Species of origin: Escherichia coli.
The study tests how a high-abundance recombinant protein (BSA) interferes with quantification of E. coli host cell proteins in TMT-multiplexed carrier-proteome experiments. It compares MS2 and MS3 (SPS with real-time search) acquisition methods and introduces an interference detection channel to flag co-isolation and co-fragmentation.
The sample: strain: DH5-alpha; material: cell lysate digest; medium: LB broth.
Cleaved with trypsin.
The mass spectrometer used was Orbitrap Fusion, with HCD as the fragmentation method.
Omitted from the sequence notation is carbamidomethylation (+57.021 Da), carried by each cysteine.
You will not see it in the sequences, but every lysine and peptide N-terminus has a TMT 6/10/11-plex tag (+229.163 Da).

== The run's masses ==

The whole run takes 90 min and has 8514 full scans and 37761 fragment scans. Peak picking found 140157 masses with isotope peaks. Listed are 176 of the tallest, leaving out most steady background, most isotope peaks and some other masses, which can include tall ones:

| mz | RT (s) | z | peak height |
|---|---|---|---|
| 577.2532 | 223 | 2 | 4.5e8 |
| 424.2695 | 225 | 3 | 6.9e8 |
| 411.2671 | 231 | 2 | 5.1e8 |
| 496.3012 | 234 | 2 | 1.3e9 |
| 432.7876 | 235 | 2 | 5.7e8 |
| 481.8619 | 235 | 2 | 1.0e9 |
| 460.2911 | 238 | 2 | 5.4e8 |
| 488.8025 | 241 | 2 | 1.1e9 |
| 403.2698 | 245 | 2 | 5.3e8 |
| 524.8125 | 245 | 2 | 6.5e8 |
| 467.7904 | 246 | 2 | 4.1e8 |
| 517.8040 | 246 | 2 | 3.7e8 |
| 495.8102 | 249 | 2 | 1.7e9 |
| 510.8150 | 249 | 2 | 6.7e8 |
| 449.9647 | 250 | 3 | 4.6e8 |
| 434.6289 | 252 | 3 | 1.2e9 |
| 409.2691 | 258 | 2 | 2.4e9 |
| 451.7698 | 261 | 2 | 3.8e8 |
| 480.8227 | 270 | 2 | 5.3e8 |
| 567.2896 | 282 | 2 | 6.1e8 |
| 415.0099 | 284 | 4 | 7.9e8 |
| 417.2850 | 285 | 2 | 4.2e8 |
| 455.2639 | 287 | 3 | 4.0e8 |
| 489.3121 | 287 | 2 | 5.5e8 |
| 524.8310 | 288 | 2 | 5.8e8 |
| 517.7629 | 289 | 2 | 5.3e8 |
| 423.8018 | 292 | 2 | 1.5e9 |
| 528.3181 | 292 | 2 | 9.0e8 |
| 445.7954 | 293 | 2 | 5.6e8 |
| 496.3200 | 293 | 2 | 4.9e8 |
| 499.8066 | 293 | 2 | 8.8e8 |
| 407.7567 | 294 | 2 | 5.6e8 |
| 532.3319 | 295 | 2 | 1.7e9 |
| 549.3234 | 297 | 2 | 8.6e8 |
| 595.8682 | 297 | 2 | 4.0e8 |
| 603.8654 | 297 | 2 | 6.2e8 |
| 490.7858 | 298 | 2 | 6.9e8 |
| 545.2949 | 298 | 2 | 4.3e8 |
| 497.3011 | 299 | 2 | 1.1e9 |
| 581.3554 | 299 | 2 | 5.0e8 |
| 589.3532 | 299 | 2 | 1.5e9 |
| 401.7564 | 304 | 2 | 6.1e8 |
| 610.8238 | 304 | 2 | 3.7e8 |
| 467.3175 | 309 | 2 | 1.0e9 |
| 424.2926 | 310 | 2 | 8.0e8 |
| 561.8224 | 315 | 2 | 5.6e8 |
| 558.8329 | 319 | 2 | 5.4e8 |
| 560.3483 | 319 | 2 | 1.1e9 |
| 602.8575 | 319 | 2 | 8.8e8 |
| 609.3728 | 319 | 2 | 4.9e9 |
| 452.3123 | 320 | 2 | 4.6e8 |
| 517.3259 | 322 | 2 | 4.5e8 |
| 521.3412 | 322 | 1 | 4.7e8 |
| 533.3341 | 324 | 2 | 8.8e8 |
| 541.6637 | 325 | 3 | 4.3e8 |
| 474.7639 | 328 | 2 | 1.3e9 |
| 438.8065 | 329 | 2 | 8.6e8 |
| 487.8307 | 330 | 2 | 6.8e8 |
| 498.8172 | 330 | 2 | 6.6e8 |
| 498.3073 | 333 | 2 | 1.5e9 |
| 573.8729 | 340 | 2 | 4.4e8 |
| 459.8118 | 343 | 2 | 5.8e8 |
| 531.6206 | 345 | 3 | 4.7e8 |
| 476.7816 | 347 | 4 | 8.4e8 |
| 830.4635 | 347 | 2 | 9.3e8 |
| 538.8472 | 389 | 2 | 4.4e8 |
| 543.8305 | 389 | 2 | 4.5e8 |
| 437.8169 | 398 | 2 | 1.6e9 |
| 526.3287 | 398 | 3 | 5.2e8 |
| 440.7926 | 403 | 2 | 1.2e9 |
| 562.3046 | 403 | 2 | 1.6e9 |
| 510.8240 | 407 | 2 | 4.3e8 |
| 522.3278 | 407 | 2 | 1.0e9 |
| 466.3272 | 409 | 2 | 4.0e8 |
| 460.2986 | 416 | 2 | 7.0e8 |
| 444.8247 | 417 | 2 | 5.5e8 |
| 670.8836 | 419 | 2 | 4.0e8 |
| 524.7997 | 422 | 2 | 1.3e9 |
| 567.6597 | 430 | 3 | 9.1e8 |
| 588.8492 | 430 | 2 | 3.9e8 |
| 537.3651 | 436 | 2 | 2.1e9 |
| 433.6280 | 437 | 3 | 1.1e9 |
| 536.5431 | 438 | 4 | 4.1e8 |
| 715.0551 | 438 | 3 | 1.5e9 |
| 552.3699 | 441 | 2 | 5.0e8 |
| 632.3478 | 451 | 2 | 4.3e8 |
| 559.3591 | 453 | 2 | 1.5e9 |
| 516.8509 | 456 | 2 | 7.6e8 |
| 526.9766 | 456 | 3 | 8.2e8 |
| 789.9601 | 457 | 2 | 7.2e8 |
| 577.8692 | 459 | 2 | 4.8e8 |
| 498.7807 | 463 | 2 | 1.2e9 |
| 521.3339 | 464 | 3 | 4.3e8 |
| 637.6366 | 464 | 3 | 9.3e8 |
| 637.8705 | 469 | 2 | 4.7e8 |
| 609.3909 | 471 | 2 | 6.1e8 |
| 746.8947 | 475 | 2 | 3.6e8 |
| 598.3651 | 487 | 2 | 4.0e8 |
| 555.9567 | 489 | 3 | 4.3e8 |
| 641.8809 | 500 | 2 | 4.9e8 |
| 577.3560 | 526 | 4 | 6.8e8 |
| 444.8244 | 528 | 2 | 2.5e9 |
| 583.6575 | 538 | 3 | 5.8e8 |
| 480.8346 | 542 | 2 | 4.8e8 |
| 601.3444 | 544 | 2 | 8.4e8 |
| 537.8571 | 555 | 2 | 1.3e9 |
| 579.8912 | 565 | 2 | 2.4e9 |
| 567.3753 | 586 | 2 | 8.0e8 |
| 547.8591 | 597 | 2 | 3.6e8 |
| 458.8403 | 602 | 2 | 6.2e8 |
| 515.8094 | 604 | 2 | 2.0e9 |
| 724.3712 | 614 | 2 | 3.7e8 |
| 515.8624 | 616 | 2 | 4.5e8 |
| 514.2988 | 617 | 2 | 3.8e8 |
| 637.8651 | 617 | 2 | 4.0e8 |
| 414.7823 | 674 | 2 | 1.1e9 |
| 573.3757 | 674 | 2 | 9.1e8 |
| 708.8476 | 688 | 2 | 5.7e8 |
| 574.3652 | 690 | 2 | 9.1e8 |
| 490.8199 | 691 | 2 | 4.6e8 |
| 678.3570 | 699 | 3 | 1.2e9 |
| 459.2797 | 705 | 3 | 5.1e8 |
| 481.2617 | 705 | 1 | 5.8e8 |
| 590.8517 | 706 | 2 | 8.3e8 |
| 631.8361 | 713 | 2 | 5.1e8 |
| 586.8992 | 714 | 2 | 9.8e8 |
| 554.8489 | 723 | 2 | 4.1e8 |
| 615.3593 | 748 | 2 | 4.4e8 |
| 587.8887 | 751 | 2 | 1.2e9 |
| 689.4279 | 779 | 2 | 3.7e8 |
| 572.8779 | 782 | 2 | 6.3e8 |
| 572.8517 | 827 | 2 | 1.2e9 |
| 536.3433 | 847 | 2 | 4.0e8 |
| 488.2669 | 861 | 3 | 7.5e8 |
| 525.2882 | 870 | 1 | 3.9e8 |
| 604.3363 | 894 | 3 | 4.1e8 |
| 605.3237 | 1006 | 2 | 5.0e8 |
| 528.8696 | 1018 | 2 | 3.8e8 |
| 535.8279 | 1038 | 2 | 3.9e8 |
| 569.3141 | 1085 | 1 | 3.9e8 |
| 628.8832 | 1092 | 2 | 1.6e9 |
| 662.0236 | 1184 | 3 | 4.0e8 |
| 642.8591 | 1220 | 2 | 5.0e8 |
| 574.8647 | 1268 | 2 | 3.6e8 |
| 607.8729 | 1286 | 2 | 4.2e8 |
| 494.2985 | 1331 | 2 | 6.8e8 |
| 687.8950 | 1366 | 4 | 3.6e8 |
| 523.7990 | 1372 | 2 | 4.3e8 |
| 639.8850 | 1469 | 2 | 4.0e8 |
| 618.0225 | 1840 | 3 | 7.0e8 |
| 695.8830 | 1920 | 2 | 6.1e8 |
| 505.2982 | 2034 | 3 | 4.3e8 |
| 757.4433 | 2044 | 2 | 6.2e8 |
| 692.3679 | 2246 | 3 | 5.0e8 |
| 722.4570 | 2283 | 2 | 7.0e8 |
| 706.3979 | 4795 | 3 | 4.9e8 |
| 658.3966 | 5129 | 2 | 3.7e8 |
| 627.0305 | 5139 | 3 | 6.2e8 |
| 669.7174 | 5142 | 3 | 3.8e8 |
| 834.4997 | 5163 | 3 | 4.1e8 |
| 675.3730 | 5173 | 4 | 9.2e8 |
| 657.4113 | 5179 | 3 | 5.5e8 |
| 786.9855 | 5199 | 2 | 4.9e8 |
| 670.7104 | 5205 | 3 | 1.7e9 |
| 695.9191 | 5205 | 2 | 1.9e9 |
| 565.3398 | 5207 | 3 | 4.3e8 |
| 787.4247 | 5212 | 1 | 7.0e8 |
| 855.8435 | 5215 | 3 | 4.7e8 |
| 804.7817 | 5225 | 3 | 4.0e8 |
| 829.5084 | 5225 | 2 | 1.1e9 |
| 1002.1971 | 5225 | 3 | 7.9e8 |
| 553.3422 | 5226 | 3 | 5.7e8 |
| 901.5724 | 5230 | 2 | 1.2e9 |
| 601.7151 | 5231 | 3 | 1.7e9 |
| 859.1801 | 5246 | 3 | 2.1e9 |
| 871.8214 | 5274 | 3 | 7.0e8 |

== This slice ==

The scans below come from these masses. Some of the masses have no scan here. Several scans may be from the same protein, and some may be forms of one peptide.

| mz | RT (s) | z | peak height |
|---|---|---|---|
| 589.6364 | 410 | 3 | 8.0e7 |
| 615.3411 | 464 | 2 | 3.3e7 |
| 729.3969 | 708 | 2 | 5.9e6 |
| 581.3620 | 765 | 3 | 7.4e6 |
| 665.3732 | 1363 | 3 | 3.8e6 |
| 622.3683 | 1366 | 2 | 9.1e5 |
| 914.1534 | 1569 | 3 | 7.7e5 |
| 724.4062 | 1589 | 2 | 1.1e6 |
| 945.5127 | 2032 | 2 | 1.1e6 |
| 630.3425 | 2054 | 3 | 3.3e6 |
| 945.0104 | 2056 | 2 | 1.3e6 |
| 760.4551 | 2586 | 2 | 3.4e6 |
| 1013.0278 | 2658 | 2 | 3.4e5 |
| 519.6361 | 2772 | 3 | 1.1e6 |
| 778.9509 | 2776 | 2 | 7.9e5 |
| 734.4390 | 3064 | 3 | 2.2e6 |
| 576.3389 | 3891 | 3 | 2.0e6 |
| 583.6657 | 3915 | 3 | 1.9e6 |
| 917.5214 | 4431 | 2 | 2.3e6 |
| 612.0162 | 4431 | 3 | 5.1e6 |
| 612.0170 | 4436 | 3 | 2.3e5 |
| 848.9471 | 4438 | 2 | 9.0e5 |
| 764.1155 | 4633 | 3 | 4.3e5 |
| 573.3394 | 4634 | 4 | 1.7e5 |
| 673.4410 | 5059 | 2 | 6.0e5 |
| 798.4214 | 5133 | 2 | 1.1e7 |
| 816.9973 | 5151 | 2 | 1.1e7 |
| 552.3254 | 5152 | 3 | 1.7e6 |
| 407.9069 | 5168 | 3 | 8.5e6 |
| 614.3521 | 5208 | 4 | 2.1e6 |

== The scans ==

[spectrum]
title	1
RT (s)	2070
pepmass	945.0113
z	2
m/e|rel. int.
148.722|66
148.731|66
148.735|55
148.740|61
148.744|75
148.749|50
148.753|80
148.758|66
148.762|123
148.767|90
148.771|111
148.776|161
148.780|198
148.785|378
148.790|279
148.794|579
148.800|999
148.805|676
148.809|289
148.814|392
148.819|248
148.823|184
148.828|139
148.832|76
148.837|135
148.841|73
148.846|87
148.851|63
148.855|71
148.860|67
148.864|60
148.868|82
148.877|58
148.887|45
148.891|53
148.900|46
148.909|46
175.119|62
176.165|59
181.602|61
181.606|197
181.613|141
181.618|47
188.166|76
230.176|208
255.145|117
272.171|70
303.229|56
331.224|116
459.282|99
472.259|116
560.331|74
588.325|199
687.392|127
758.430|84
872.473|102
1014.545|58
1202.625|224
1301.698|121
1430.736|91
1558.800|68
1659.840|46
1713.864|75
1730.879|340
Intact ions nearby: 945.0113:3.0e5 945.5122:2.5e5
Call: TQEVANAASQVAAFPR (99%)
Peak annotations:
m/z 175.119: y1
m/z 255.145: y2-NH3
m/z 272.171: y2
m/z 303.229: a1
m/z 331.224: b1
m/z 459.282: b2
m/z 560.331: a3
m/z 588.325: b3
m/z 687.392: b4
m/z 758.430: b5
m/z 872.473: b6
m/z 1014.545: b8
m/z 1202.625: y12
m/z 1301.698: y13
m/z 1430.736: y14
m/z 1558.800: y15

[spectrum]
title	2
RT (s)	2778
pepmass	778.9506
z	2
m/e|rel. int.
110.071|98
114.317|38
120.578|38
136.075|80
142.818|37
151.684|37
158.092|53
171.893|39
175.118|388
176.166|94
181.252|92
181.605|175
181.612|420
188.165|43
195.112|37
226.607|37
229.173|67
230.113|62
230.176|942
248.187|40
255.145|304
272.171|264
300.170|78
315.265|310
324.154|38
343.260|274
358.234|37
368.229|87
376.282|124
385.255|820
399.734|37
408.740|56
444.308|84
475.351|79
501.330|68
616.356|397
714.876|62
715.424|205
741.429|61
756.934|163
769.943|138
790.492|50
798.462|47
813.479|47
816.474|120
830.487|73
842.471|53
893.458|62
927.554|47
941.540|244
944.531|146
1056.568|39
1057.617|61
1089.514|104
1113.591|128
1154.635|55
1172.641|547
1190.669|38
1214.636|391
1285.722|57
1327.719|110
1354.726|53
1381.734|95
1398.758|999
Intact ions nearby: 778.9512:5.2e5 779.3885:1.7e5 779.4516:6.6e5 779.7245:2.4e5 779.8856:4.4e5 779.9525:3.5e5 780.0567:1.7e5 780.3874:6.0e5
Call: ITGDVTQIDLPR (99%)
Peak annotations:
m/z 158.092: y1-NH3
m/z 175.118: y1
m/z 230.113: int TQ
m/z 255.145: y2-NH3
m/z 272.171: y2
m/z 315.265: a1
m/z 343.260: b1
m/z 368.229: y3-NH3
m/z 385.255: y3
m/z 444.308: b2
m/z 501.330: b3
m/z 616.356: b4
m/z 715.424: b5
m/z 741.429: y6
m/z 769.943: p-H2O 2+
m/z 798.462: b6-H2O
m/z 816.474: b6
m/z 842.471: y7
m/z 941.540: y8
m/z 944.531: b7
m/z 1056.568: y9
m/z 1057.617: b8
m/z 1113.591: y10
m/z 1154.635: b9-H2O
m/z 1172.641: b9
m/z 1214.636: y11
m/z 1285.722: b10

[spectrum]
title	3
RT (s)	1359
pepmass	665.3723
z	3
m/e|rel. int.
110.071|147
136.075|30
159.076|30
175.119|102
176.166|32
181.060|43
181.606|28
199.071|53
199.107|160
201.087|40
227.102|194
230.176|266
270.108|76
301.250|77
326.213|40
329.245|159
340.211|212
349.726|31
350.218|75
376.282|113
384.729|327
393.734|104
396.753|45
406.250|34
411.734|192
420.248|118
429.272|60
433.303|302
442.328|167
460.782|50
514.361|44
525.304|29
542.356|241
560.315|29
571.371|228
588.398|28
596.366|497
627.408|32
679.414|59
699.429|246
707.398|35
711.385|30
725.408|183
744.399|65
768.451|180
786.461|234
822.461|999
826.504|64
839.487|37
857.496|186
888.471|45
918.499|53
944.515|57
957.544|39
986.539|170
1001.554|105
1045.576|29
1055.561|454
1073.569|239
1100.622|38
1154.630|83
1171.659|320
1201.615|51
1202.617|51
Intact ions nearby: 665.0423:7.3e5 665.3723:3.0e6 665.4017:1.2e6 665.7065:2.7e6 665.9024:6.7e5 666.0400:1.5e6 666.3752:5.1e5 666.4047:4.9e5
Call: VLEQSAESVPEYGK (99%)
Peak annotations:
m/z 136.075: imm Y
m/z 159.076: int SA
m/z 199.107: int PE-CO
m/z 201.087: int AE
m/z 227.102: int PE
m/z 301.250: a1
m/z 329.245: b1
m/z 376.282: y1
m/z 411.734: y5 2+
m/z 433.303: y2
m/z 442.328: b2
m/z 571.371: b3
m/z 596.366: y3
m/z 699.429: b4
m/z 707.398: y4-H2O
m/z 725.408: y4
m/z 768.451: b5-H2O
m/z 786.461: b5
m/z 822.461: y5
m/z 839.487: b6-H2O
m/z 857.496: b6
m/z 986.539: b7
m/z 1045.576: a8
m/z 1055.561: b8-H2O
m/z 1073.569: b8
m/z 1154.630: b9-H2O

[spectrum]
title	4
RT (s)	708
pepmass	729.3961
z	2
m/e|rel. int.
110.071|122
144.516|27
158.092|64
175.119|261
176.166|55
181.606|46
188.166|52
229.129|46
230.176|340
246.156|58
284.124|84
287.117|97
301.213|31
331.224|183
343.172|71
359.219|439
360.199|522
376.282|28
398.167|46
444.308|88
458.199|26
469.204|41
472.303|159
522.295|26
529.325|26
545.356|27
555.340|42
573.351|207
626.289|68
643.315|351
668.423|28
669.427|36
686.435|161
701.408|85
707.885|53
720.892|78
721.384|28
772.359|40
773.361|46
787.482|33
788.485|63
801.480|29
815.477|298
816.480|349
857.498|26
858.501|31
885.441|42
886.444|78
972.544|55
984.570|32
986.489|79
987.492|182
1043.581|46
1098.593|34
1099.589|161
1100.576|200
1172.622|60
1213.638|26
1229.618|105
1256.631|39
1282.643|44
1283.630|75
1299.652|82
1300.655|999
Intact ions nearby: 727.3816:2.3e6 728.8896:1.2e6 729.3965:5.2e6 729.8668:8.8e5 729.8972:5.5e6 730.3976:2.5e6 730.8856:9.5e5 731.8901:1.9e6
Call: EITLEPADNAR (99%)
Peak annotations:
m/z 158.092: y1-NH3
m/z 175.119: y1
m/z 229.129: y2-NH3
m/z 246.156: y2
m/z 284.124: int PAD
m/z 331.224: a1
m/z 343.172: y3-NH3
m/z 359.219: b1
m/z 360.199: y3
m/z 398.167: int PADN
m/z 444.308: a2
m/z 458.199: y4-NH3
m/z 469.204: int PADNA
m/z 472.303: b2
m/z 545.356: a3
m/z 555.340: b3-H2O
m/z 573.351: b3
m/z 626.289: y6-NH3
m/z 643.315: y6
m/z 668.423: b4-H2O
m/z 686.435: b4
m/z 720.892: p-NH3 2+
m/z 772.359: y7
m/z 787.482: a5
m/z 815.477: b5
m/z 885.441: y8
m/z 986.489: y9
m/z 1098.593: b8
m/z 1099.589: y10

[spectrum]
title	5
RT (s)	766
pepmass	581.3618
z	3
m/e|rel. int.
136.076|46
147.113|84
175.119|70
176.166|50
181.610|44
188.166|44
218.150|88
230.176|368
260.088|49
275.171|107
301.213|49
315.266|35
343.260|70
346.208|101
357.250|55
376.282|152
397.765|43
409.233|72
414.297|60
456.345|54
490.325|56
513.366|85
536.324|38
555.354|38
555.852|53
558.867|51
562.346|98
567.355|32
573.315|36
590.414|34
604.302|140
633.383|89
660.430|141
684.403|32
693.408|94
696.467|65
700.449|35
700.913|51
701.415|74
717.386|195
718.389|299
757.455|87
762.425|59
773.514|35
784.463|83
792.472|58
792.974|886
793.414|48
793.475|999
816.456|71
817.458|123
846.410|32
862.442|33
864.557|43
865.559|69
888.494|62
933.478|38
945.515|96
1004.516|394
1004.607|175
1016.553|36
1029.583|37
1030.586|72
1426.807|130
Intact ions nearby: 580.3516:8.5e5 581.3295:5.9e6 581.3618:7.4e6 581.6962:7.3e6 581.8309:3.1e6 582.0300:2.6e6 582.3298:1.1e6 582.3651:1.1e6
Call: LLTRPAVEAGEK (90%)
Peak annotations:
m/z 315.266: a1
m/z 343.260: b1
m/z 357.250: b4 2+
m/z 376.282: y1
m/z 456.345: b2
m/z 555.354: b8 2+
m/z 562.346: y3
m/z 633.383: y4
m/z 696.467: b4-NH3
m/z 762.425: y5
m/z 864.557: b6-NH3
m/z 1029.583: y8

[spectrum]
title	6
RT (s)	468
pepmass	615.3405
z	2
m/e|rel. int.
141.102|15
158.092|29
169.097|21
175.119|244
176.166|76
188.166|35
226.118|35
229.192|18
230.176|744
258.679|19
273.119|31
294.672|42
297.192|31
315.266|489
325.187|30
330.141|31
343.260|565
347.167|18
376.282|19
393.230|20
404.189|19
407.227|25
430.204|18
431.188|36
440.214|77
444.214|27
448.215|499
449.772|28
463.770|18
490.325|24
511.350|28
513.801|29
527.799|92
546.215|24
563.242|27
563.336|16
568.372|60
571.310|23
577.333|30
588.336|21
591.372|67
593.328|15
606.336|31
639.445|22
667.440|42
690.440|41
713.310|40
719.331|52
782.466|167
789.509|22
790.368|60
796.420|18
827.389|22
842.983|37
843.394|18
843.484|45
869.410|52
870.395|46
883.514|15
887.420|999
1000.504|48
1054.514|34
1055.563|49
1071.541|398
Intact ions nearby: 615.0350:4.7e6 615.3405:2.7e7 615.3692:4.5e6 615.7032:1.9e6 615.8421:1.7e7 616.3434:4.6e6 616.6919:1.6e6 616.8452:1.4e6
Call: IPAGVDTGDR (99%)
Peak annotations:
m/z 141.102: int PA-CO
m/z 158.092: y1-NH3
m/z 169.097: int PA
m/z 175.119: y1
m/z 226.118: int PAG
m/z 273.119: y2-NH3
m/z 325.187: int PAGV
m/z 330.141: y3-NH3
m/z 347.167: y3
m/z 430.204: y4-H2O
m/z 431.188: y4-NH3
m/z 440.214: int PAGVD
m/z 444.214: y9 2+
m/z 448.215: y4
m/z 511.350: b3
m/z 546.215: y5-NH3
m/z 563.242: y5
m/z 568.372: b4
m/z 606.336: p-H2O 2+
m/z 667.440: b5
m/z 719.331: y7
m/z 782.466: b6
m/z 790.368: y8
m/z 869.410: y9-H2O
m/z 870.395: y9-NH3
m/z 883.514: b7
m/z 887.420: y9
m/z 1055.563: b9

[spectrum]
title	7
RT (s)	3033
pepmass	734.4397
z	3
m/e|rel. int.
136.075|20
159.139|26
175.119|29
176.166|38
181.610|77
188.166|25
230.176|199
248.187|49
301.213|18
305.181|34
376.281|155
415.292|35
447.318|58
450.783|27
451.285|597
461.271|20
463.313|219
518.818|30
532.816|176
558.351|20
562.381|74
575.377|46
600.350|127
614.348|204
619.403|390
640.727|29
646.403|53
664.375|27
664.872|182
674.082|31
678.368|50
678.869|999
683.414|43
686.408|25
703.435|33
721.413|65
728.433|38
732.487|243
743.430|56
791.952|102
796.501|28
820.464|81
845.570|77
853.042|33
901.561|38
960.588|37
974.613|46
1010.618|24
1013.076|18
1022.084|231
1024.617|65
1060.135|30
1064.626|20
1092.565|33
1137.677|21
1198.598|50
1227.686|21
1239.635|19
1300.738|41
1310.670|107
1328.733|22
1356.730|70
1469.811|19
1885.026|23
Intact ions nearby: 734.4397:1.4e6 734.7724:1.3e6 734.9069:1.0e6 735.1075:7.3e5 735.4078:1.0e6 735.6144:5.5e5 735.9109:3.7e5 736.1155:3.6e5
Call: AKQDYYEILGVSK (99%)
Peak annotations:
m/z 136.075: imm Y
m/z 301.213: b1
m/z 376.281: y1
m/z 451.285: b4 2+
m/z 463.313: y2
m/z 532.816: b5 2+
m/z 562.381: y3
m/z 614.348: b6 2+
m/z 619.403: y4
m/z 678.869: b7 2+
m/z 728.433: p-H2O 3+
m/z 732.487: y5
m/z 791.952: b9 2+
m/z 820.464: b10 2+
m/z 845.570: y6
m/z 901.561: b4
m/z 974.613: y7
m/z 1064.626: b5
m/z 1137.677: y8
m/z 1227.686: b6
m/z 1300.738: y9
m/z 1328.733: a7
m/z 1356.730: b7
m/z 1469.811: b8

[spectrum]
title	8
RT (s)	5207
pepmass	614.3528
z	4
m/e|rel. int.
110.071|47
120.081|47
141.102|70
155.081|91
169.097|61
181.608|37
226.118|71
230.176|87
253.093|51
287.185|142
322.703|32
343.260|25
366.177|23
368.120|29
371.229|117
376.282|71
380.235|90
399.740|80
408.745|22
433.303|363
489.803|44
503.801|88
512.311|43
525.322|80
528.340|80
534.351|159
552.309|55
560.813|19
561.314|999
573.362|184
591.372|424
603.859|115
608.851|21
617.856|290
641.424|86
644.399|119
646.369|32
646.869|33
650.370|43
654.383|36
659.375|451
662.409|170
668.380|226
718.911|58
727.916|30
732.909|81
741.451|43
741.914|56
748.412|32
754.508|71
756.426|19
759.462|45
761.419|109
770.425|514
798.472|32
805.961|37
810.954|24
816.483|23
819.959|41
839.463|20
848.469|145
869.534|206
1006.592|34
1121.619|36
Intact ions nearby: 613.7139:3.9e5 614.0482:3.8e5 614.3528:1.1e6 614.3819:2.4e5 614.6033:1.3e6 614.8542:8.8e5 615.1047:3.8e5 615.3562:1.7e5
Call: IANILDHDITFGVGPAGTGK (99%)
Peak annotations:
m/z 110.071: imm H
m/z 120.081: imm F
m/z 141.102: int PA-CO
m/z 155.081: int GP
m/z 169.097: int PA
m/z 226.118: int GPA
m/z 253.093: int DH
m/z 287.185: y4-H2O 2+
m/z 322.703: y5-H2O 2+
m/z 343.260: b1
m/z 366.177: int LDH
m/z 368.120: int DHD
m/z 371.229: y6-H2O 2+
m/z 376.282: y1
m/z 380.235: y6 2+
m/z 399.740: y7-H2O 2+
m/z 408.745: y7 2+
m/z 433.303: y2
m/z 503.801: b7 2+
m/z 528.340: b3
m/z 534.351: y3
m/z 552.309: b8-H2O 2+
m/z 561.314: b8 2+
m/z 573.362: y4-H2O
m/z 591.372: y4
m/z 608.851: b9-H2O 2+
m/z 617.856: b9 2+
m/z 641.424: b4
m/z 644.399: y5-H2O
m/z 659.375: b10-H2O 2+
m/z 662.409: y5
m/z 668.380: b10 2+
m/z 732.909: b11-H2O 2+
m/z 741.451: y6-H2O
m/z 741.914: b11 2+
m/z 754.508: b5
m/z 759.462: y6
m/z 761.419: b12-H2O 2+
m/z 770.425: b12 2+
m/z 798.472: y7-H2O
m/z 810.954: b13-H2O 2+
m/z 816.483: y7
m/z 819.959: b13 2+
m/z 839.463: b14-H2O 2+
m/z 848.469: b14 2+
m/z 869.534: b6
m/z 1006.592: b7
m/z 1121.619: b8

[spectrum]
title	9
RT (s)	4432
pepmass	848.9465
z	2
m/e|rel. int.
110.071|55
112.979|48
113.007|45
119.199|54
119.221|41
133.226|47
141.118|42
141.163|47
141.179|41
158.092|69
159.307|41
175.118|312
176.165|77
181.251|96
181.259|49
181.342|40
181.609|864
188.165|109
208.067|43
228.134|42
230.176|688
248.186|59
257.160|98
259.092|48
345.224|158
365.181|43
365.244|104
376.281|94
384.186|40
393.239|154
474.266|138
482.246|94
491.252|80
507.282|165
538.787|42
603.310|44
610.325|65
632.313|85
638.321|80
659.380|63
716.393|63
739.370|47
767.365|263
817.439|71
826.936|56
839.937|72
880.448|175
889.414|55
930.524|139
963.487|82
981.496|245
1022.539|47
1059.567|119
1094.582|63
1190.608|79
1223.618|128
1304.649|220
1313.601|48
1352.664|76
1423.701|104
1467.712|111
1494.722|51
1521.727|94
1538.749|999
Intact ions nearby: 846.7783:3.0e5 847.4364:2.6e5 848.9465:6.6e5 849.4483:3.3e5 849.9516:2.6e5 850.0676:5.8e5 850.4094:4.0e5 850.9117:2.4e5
Call: YNMELTLEEAVR (99%)
Peak annotations:
m/z 158.092: y1-NH3
m/z 175.118: y1
m/z 257.160: y2-NH3
m/z 259.092: int EE
m/z 345.224: y3
m/z 365.244: a1
m/z 393.239: b1
m/z 474.266: y4
m/z 507.282: b2
m/z 603.310: y5
m/z 610.325: a3
m/z 638.321: b3
m/z 716.393: y6
m/z 739.370: a4
m/z 767.365: b4
m/z 817.439: y7
m/z 839.937: p-H2O 2+
m/z 880.448: b5
m/z 930.524: y8
m/z 963.487: b6-H2O
m/z 981.496: b6
m/z 1059.567: y9
m/z 1094.582: b7
m/z 1190.608: y10
m/z 1223.618: b8
m/z 1304.649: y11
m/z 1352.664: b9
m/z 1423.701: b10

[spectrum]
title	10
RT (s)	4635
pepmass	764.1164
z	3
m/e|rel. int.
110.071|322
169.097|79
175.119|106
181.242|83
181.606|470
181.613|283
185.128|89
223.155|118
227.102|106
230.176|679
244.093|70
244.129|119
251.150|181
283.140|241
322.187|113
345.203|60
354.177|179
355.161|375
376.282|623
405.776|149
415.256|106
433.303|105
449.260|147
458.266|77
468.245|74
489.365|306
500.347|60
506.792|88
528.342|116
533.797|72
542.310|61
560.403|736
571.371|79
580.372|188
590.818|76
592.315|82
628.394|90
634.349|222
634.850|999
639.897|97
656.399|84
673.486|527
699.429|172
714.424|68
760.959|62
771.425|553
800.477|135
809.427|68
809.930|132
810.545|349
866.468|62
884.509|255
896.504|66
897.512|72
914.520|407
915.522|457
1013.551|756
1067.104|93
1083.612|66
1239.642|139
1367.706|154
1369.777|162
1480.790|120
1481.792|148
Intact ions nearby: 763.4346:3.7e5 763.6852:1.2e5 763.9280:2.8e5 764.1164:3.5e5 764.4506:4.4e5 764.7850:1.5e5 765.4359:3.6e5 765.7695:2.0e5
Call: GQIQDIEPEQIHLAIK (99%)
Peak annotations:
m/z 110.071: imm H
m/z 185.128: int LA
m/z 223.155: int IH-CO
m/z 227.102: int EP
m/z 244.093: int QD
m/z 251.150: int IH
m/z 322.187: int HLA
m/z 355.161: int PEQ
m/z 376.282: y1
m/z 405.776: y5 2+
m/z 415.256: b2
m/z 468.245: int PEQI
m/z 489.365: y2
m/z 500.347: a3
m/z 528.342: b3
m/z 560.403: y3
m/z 656.399: b4
m/z 673.486: y4
m/z 771.425: b5
m/z 809.427: b12 2+
m/z 809.930: b12 2+ 13C
m/z 810.545: y5
m/z 884.509: b6
m/z 1013.551: b7
m/z 1239.642: b9
m/z 1367.706: b10
m/z 1480.790: b11
m/z 1481.792: b11 13C

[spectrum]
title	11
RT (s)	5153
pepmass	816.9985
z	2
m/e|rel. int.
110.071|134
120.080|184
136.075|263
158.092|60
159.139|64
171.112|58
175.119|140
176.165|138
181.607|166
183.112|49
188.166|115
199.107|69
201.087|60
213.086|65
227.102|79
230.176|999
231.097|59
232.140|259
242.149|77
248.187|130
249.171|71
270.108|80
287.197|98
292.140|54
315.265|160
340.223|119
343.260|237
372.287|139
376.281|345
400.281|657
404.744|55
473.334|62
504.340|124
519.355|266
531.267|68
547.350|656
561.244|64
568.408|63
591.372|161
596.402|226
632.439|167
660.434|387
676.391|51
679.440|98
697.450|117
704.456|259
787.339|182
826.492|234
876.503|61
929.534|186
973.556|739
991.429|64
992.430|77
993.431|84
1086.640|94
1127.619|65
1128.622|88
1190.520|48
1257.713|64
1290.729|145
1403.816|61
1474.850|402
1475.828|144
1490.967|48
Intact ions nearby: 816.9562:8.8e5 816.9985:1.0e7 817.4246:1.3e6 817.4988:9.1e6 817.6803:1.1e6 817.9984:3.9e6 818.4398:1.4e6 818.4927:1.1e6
Call: LGFLPGDLSQK (99%)
Peak annotations:
m/z 120.080: imm F
m/z 270.108: int PGD
m/z 315.265: a1
m/z 343.260: b1
m/z 372.287: a2
m/z 376.281: y1
m/z 400.281: b2
m/z 504.340: y2
m/z 519.355: a3
m/z 547.350: b3
m/z 591.372: y3
m/z 632.439: a4
m/z 660.434: b4
m/z 704.456: y4
m/z 876.503: y6
m/z 929.534: b7
m/z 973.556: y7
m/z 1086.640: y8
m/z 1257.713: b10
m/z 1290.729: y10

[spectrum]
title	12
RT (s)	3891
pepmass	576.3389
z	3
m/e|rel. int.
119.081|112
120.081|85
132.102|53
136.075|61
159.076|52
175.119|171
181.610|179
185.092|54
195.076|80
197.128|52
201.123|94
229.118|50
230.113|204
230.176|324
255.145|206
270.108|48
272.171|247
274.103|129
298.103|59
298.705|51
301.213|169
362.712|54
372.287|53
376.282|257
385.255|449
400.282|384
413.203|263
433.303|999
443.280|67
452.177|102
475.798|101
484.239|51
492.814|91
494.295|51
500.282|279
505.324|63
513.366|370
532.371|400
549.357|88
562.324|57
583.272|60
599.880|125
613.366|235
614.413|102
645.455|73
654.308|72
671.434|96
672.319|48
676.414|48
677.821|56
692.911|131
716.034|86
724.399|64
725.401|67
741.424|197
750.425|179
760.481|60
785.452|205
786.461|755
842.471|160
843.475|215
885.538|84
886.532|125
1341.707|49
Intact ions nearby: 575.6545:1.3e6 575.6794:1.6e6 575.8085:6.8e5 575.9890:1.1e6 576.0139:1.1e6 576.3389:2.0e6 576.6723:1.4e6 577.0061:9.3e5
Relative to scan 2, the neutral mass is about 170.11 Da heavier. Recurring here: scan 2's y1, y2, y3, y6 and y7. Moved by the same mass: scan 2's b1 to 513.366 (b3 here), b2 to 614.413 (b4 here), b3 to 671.434 (b5 here), b4 to 786.461 (b6 here), b5 to 885.538 (b7 here).
Call: AVITGDVTQIDLPR (99%)
Peak annotations:
m/z 159.076: int TG
m/z 175.119: y1
m/z 201.123: int VT
m/z 229.118: int ID
m/z 230.113: int TQ
m/z 255.145: y2-NH3
m/z 272.171: y2
m/z 274.103: int TGD
m/z 301.213: b1
m/z 372.287: a2
m/z 385.255: y3
m/z 400.282: b2
m/z 500.282: y4
m/z 513.366: b3
m/z 613.366: y5
m/z 614.413: b4
m/z 671.434: b5
m/z 724.399: y6-NH3
m/z 741.424: y6
m/z 786.461: b6
m/z 842.471: y7
m/z 885.538: b7

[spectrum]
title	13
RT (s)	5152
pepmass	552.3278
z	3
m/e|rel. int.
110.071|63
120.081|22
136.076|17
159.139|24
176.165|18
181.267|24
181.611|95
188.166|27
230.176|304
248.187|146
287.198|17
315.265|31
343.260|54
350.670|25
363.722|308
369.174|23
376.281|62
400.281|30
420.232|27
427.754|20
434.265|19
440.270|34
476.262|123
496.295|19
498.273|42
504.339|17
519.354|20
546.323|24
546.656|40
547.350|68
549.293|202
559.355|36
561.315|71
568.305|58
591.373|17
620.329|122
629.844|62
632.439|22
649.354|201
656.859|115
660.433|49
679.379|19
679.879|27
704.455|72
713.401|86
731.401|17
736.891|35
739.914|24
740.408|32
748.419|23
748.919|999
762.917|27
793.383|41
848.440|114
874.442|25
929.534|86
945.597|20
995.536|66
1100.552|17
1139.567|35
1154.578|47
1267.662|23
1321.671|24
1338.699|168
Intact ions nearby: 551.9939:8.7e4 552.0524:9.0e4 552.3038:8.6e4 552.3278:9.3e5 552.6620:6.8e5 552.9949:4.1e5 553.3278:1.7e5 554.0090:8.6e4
Compared with scan 11, this peptide measures about 21.98 Da heavier. The peaks in common include scan 11's b1, b2, b3, b4, y1, y2, y3 and y4. Shifted by that mass: that scan's y7 to 995.536.
Call: LGFLPGDLSQK with a sodium ion in place of a proton (+21.982 Da); the site is not settled (90%)
Peak annotations:
m/z 120.081: imm F
m/z 315.265: a1
m/z 343.260: b1
m/z 376.281: y1
m/z 400.281: b2
m/z 498.273: y7 2+
m/z 504.339: y2
m/z 519.354: a3
m/z 546.323: p-H2O 3+
m/z 546.656: p-NH3 3+
m/z 547.350: b3
m/z 591.373: y3
m/z 632.439: a4
m/z 656.859: y10 2+
m/z 660.433: b4
m/z 704.455: y4
m/z 995.536: y7

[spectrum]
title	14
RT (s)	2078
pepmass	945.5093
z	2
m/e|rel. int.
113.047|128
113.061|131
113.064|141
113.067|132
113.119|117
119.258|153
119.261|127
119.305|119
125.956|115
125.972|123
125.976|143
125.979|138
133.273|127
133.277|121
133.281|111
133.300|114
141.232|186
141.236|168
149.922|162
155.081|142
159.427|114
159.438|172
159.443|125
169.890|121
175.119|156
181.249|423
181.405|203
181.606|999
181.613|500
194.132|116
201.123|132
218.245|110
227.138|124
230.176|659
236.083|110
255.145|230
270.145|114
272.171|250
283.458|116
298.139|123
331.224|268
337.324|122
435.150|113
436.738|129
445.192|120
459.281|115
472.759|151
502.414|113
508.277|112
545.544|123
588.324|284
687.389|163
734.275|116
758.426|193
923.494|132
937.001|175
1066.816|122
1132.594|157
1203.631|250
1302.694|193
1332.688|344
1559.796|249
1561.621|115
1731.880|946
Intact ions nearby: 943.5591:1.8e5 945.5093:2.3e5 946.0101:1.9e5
Call: TQEVANAASQ(+0.98)VAAFPR (45%); else TQEVAN(+0.98)AASQVAAFPR (15%); else none of these (40%)
Peak annotations, taking the likeliest candidate:
m/z 175.119: y1
m/z 255.145: y2-NH3
m/z 272.171: y2
m/z 331.224: b1
m/z 459.281: b2
m/z 588.324: b3
m/z 687.389: b4
m/z 758.426: b5
m/z 937.001: p-NH3 2+
m/z 1132.594: y11
m/z 1203.631: y12
m/z 1302.694: y13
m/z 1559.796: y15

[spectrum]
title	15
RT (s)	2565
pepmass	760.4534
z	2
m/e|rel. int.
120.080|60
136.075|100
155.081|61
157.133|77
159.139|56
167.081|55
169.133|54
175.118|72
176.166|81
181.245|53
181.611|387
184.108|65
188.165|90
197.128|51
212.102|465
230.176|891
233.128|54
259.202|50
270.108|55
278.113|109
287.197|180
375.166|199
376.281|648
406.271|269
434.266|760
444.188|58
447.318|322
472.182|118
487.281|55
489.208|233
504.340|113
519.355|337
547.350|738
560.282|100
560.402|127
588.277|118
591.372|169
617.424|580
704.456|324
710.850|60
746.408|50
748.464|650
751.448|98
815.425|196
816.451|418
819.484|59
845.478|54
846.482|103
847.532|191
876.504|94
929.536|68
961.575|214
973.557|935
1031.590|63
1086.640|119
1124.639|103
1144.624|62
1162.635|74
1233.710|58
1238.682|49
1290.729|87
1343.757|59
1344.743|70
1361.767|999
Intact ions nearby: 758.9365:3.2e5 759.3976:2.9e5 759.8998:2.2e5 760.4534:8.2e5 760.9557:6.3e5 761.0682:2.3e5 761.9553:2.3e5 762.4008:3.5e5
Compared with scan 11, the neutral mass is about 113.09 Da lighter. The peaks in common include scan 11's y1, y2, y3, y4, y6, y7 and y8. Moved by the same mass: that scan's b2 to 287.197 (b1 here), b3 to 434.266 (b2 here), b4 to 547.350 (b3 here), b7 to 816.451 (b6 here), b10 to 1144.624 (b9 here).
Call: GFLPGDLSQK (99%)
Peak annotations:
m/z 120.080: imm F
m/z 155.081: int PG
m/z 259.202: a1
m/z 270.108: int PGD
m/z 287.197: b1
m/z 376.281: y1
m/z 406.271: a2
m/z 434.266: b2
m/z 487.281: y7 2+
m/z 504.340: y2
m/z 519.355: a3
m/z 547.350: b3
m/z 591.372: y3
m/z 704.456: y4
m/z 751.448: p-H2O 2+
m/z 816.451: b6
m/z 819.484: y5
m/z 876.504: y6
m/z 929.536: b7
m/z 973.557: y7
m/z 1086.640: y8
m/z 1144.624: b9
m/z 1233.710: y9

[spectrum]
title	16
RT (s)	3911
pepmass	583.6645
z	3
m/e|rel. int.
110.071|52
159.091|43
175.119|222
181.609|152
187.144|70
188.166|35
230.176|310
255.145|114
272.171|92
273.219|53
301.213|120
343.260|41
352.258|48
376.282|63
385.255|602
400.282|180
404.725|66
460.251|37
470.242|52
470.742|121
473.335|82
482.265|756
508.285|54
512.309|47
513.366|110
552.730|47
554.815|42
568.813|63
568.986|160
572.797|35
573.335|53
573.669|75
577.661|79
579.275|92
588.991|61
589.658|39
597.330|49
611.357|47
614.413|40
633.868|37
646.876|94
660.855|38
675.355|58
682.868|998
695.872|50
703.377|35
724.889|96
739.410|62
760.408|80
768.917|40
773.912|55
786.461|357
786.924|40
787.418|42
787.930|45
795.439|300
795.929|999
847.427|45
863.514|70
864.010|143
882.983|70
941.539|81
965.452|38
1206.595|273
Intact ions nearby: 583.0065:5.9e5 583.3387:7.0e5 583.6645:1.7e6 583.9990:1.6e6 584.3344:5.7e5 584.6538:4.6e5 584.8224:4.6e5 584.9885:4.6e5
Relative to scan 12, the neutral mass is about 21.98 Da heavier. The peaks in common include scan 12's b4, y1, y2 and y3.
Call: AVITGDVTQIDLPR, carrying a sodium ion in place of a proton (+21.982 Da) at an undetermined site (90%)
Peak annotations:
m/z 175.119: y1
m/z 255.145: y2-NH3
m/z 272.171: y2
m/z 385.255: y3
m/z 577.661: p-H2O 3+
m/z 614.413: b4
m/z 675.355: y12 2+
m/z 724.889: y13 2+
m/z 941.539: y8

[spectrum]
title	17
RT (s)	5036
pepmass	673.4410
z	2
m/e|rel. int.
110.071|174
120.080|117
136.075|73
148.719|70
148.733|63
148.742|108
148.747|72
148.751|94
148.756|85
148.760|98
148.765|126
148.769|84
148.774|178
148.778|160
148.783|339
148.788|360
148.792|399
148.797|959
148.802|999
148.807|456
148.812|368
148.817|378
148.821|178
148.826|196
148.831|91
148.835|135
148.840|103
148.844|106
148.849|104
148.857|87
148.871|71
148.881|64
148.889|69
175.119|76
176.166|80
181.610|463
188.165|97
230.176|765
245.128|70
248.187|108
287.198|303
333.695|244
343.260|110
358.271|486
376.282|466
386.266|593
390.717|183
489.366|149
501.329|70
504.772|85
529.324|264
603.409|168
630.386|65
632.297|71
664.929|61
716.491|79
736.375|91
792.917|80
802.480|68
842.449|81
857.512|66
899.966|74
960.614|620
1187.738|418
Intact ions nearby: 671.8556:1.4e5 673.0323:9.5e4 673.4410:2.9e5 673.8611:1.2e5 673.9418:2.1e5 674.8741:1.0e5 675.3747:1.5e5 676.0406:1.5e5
Call: GVPFINLK (98%)
Peak annotations:
m/z 120.080: imm F
m/z 287.198: b1
m/z 358.271: a2
m/z 376.282: y1
m/z 386.266: b2
m/z 489.366: y2
m/z 603.409: y3
m/z 630.386: b4
m/z 664.929: p-NH3 2+
m/z 716.491: y4
m/z 857.512: b6
m/z 960.614: y6

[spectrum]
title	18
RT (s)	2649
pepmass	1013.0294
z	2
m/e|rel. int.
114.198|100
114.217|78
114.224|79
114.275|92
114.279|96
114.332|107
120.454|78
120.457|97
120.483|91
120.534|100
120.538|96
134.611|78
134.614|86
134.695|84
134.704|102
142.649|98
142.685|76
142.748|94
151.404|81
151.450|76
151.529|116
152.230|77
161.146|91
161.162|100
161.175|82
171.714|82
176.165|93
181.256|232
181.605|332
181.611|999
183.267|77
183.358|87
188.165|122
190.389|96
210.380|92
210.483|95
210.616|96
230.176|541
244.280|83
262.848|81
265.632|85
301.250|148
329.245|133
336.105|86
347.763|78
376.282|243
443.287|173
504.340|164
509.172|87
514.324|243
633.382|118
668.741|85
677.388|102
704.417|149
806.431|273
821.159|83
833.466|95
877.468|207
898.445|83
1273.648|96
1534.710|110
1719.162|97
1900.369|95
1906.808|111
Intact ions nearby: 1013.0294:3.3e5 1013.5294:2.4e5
Call: VNAYEAWEEAEQK (99%)
Peak annotations:
m/z 301.250: a1
m/z 329.245: b1
m/z 376.282: y1
m/z 443.287: b2
m/z 504.340: y2
m/z 514.324: b3
m/z 633.382: y3
m/z 677.388: b4
m/z 704.417: y4
m/z 806.431: b5
m/z 833.466: y5
m/z 877.468: b6

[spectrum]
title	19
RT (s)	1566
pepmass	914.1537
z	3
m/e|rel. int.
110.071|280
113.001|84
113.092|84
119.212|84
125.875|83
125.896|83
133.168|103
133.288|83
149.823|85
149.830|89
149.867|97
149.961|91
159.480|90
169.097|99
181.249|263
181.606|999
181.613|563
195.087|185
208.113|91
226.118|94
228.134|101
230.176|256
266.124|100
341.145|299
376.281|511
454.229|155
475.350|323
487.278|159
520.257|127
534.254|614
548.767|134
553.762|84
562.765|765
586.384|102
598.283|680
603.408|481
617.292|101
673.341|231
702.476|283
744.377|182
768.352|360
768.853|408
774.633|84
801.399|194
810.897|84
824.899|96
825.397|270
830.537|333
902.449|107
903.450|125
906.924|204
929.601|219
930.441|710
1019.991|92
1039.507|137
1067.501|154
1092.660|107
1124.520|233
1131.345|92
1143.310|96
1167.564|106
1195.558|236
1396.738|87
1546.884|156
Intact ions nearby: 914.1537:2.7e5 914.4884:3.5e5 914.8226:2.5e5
Call: AGEGEAGEHGAPAGDLYVQVQVK (99%)
Peak annotations:
m/z 110.071: imm H
m/z 169.097: int AP
m/z 195.087: int HG
m/z 226.118: int GAP
m/z 228.134: int VQ
m/z 266.124: int HGA
m/z 341.145: int PAGD
m/z 376.281: y1
m/z 454.229: int PAGDL
m/z 475.350: y2
m/z 487.278: b3
m/z 534.254: b9 2+
m/z 553.762: b10-H2O 2+
m/z 562.765: b10 2+
m/z 586.384: y3-NH3
m/z 598.283: b11 2+
m/z 603.408: y3
m/z 617.292: int PAGDLY
m/z 673.341: b5
m/z 702.476: y4
m/z 744.377: b6
m/z 768.352: b15 2+
m/z 768.853: b15 2+ 13C
m/z 801.399: b7
m/z 824.899: b16 2+
m/z 830.537: y5
m/z 902.449: a8
m/z 929.601: y6
m/z 930.441: b8
m/z 1019.991: b19 2+
m/z 1039.507: a9
m/z 1067.501: b9
m/z 1092.660: y7
m/z 1124.520: b10
m/z 1167.564: a11
m/z 1195.558: b11

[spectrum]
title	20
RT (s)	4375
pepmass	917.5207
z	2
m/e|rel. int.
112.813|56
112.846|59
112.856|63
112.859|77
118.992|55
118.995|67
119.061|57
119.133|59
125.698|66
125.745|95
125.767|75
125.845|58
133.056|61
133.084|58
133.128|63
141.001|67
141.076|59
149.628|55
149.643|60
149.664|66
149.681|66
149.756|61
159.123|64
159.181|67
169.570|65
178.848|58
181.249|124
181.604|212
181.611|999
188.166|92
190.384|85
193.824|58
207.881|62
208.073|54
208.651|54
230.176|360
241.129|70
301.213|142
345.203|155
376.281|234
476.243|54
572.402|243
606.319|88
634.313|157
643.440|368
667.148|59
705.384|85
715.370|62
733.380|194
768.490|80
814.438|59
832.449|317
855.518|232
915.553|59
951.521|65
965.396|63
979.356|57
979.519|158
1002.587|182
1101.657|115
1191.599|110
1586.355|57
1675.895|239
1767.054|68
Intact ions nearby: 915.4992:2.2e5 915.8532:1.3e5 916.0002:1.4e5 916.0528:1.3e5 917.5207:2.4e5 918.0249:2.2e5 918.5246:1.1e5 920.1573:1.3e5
Call: DMGTVVFPDAPVK (99%)
Peak annotations:
m/z 345.203: b1
m/z 376.281: y1
m/z 476.243: b2
m/z 572.402: y3
m/z 606.319: a4
m/z 634.313: b4
m/z 643.440: y4
m/z 705.384: a5
m/z 715.370: b5-H2O
m/z 733.380: b5
m/z 814.438: b6-H2O
m/z 832.449: b6
m/z 855.518: y6
m/z 951.521: a7
m/z 979.519: b7
m/z 1002.587: y7
m/z 1101.657: y8
m/z 1191.599: b9

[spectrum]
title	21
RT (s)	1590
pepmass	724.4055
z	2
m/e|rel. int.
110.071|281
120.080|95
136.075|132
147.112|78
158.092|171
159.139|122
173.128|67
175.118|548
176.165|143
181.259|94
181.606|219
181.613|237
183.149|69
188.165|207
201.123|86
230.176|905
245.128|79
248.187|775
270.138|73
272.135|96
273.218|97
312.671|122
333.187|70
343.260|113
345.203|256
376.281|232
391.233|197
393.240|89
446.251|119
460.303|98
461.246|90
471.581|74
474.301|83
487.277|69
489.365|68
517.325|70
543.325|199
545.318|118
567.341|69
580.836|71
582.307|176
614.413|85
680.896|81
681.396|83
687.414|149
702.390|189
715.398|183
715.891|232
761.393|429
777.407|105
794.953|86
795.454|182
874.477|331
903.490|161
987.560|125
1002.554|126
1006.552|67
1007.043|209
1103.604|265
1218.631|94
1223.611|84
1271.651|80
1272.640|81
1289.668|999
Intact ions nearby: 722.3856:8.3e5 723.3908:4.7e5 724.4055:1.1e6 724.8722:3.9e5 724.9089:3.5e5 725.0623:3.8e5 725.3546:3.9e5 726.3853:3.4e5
Call: DTVSELLTANR (99%)
Peak annotations:
m/z 158.092: y1-NH3
m/z 175.118: y1
m/z 272.135: y2-NH3
m/z 345.203: b1
m/z 446.251: b2
m/z 461.246: y4
m/z 517.325: a3
m/z 545.318: b3
m/z 687.414: y6
m/z 715.398: p-H2O 2+
m/z 715.891: p-NH3 2+
m/z 761.393: b5
m/z 874.477: b6
m/z 903.490: y8
m/z 987.560: b7
m/z 1002.554: y9
m/z 1103.604: y10

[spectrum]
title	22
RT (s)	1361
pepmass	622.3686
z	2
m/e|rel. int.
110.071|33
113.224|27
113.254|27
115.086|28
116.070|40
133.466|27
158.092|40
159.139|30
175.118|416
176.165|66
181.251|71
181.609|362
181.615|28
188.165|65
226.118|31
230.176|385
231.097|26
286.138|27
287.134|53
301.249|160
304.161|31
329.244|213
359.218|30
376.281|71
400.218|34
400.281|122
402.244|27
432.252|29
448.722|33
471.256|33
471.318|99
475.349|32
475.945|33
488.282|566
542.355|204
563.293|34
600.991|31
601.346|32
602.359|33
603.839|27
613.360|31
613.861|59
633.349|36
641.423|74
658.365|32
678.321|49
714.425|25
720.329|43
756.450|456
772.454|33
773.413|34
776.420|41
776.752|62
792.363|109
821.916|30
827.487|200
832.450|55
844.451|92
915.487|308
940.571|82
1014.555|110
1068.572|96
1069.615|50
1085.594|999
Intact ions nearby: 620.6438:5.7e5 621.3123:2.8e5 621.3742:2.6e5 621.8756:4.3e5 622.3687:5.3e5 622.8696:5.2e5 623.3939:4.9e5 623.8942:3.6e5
Call: VAAAVDALER (99%)
Peak annotations:
m/z 158.092: y1-NH3
m/z 175.118: y1
m/z 287.134: y2-NH3
m/z 301.249: a1
m/z 304.161: y2
m/z 329.244: b1
m/z 400.218: y3-NH3
m/z 400.281: b2
m/z 471.256: y4-NH3
m/z 471.318: b3
m/z 488.282: y4
m/z 542.355: b4
m/z 613.360: p-H2O 2+
m/z 613.861: p-NH3 2+
m/z 641.423: b5
m/z 756.450: b6
m/z 773.413: y7
m/z 827.487: b7
m/z 844.451: y8
m/z 915.487: y9
m/z 940.571: b8
m/z 1069.615: b9

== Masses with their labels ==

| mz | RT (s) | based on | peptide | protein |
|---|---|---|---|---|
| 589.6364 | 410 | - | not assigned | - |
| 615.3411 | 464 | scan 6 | IPAGVDTGDR | dnaJ |
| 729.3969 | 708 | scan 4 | EITLEPADNAR | ybeZ |
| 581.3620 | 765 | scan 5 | LLTRPAVEAGEK | ybeZ |
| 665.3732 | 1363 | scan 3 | VLEQSAESVPEYGK | ybeZ |
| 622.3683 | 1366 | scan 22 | VAAAVDALER | ybeZ |
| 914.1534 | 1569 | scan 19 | AGEGEAGEHGAPAGDLYVQVQVK | dnaJ |
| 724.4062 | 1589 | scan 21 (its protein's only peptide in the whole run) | DTVSELLTANR | argH (rests on one peptide) |
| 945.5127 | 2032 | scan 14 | TQEVANAASQ(+0.98)VAAFPR (only a guess) | cmk, if the peptide is right |
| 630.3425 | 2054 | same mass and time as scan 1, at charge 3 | TQEVANAASQVAAFPR | cmk |
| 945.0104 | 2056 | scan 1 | TQEVANAASQVAAFPR | cmk |
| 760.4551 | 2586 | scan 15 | GFLPGDLSQK | ybeZ |
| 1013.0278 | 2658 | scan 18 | VNAYEAWEEAEQK | ybeZ |
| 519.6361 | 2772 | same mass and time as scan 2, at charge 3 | ITGDVTQIDLPR | ybeZ |
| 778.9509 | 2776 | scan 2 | ITGDVTQIDLPR | ybeZ |
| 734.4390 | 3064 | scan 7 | AKQDYYEILGVSK | dnaJ |
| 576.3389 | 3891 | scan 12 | AVITGDVTQIDLPR | ybeZ |
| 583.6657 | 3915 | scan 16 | AVITGDVTQIDLPR with a sodium ion in place of a proton (+21.982 Da); the site is not settled | ybeZ |
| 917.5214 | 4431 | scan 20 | DMGTVVFPDAPVK | cmk |
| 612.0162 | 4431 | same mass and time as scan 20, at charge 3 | DMGTVVFPDAPVK | cmk |
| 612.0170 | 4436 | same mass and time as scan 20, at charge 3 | DMGTVVFPDAPVK | cmk |
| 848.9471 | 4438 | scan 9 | YNMELTLEEAVR | dnaJ |
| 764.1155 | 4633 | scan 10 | GQIQDIEPEQIHLAIK | ybeZ |
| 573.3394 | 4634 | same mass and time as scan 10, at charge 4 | GQIQDIEPEQIHLAIK | ybeZ |
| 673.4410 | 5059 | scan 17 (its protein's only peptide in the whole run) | GVPFINLK | ybdF (rests on one peptide) |
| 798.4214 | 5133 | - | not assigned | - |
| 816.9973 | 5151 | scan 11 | LGFLPGDLSQK | ybeZ |
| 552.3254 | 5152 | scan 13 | LGFLPGDLSQK, carrying a sodium ion in place of a proton (+21.982 Da) at an undetermined site | ybeZ |
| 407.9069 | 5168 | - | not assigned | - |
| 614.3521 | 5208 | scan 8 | IANILDHDITFGVGPAGTGK | ybeZ |

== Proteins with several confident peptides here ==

- Scans 1 and 20: 2 peptides of Cytidylate kinase (cmk, P0A6I2). These scans cover residues 93-108 and 132-144 of its 227 residues. Scan 14 may belong here too.
- Scans 2, 3, 4, 5, 8, 10, 11, 12, 13, 15, 16, 18 and 22: 11 peptides of PhoH-like protein (ybeZ, P0A9K5). These scans cover residues 7-17, 75-90, 94-107, 129-148, 153-162, 169-191, 265-278 and 317-329 of its 346 residues.
- Scans 6, 7, 9 and 19: 4 peptides of Chaperone protein DnaJ (dnaJ, Q8XA65). These scans cover residues 2-14, 119-130, 216-225 and 229-251 of its 376 residues.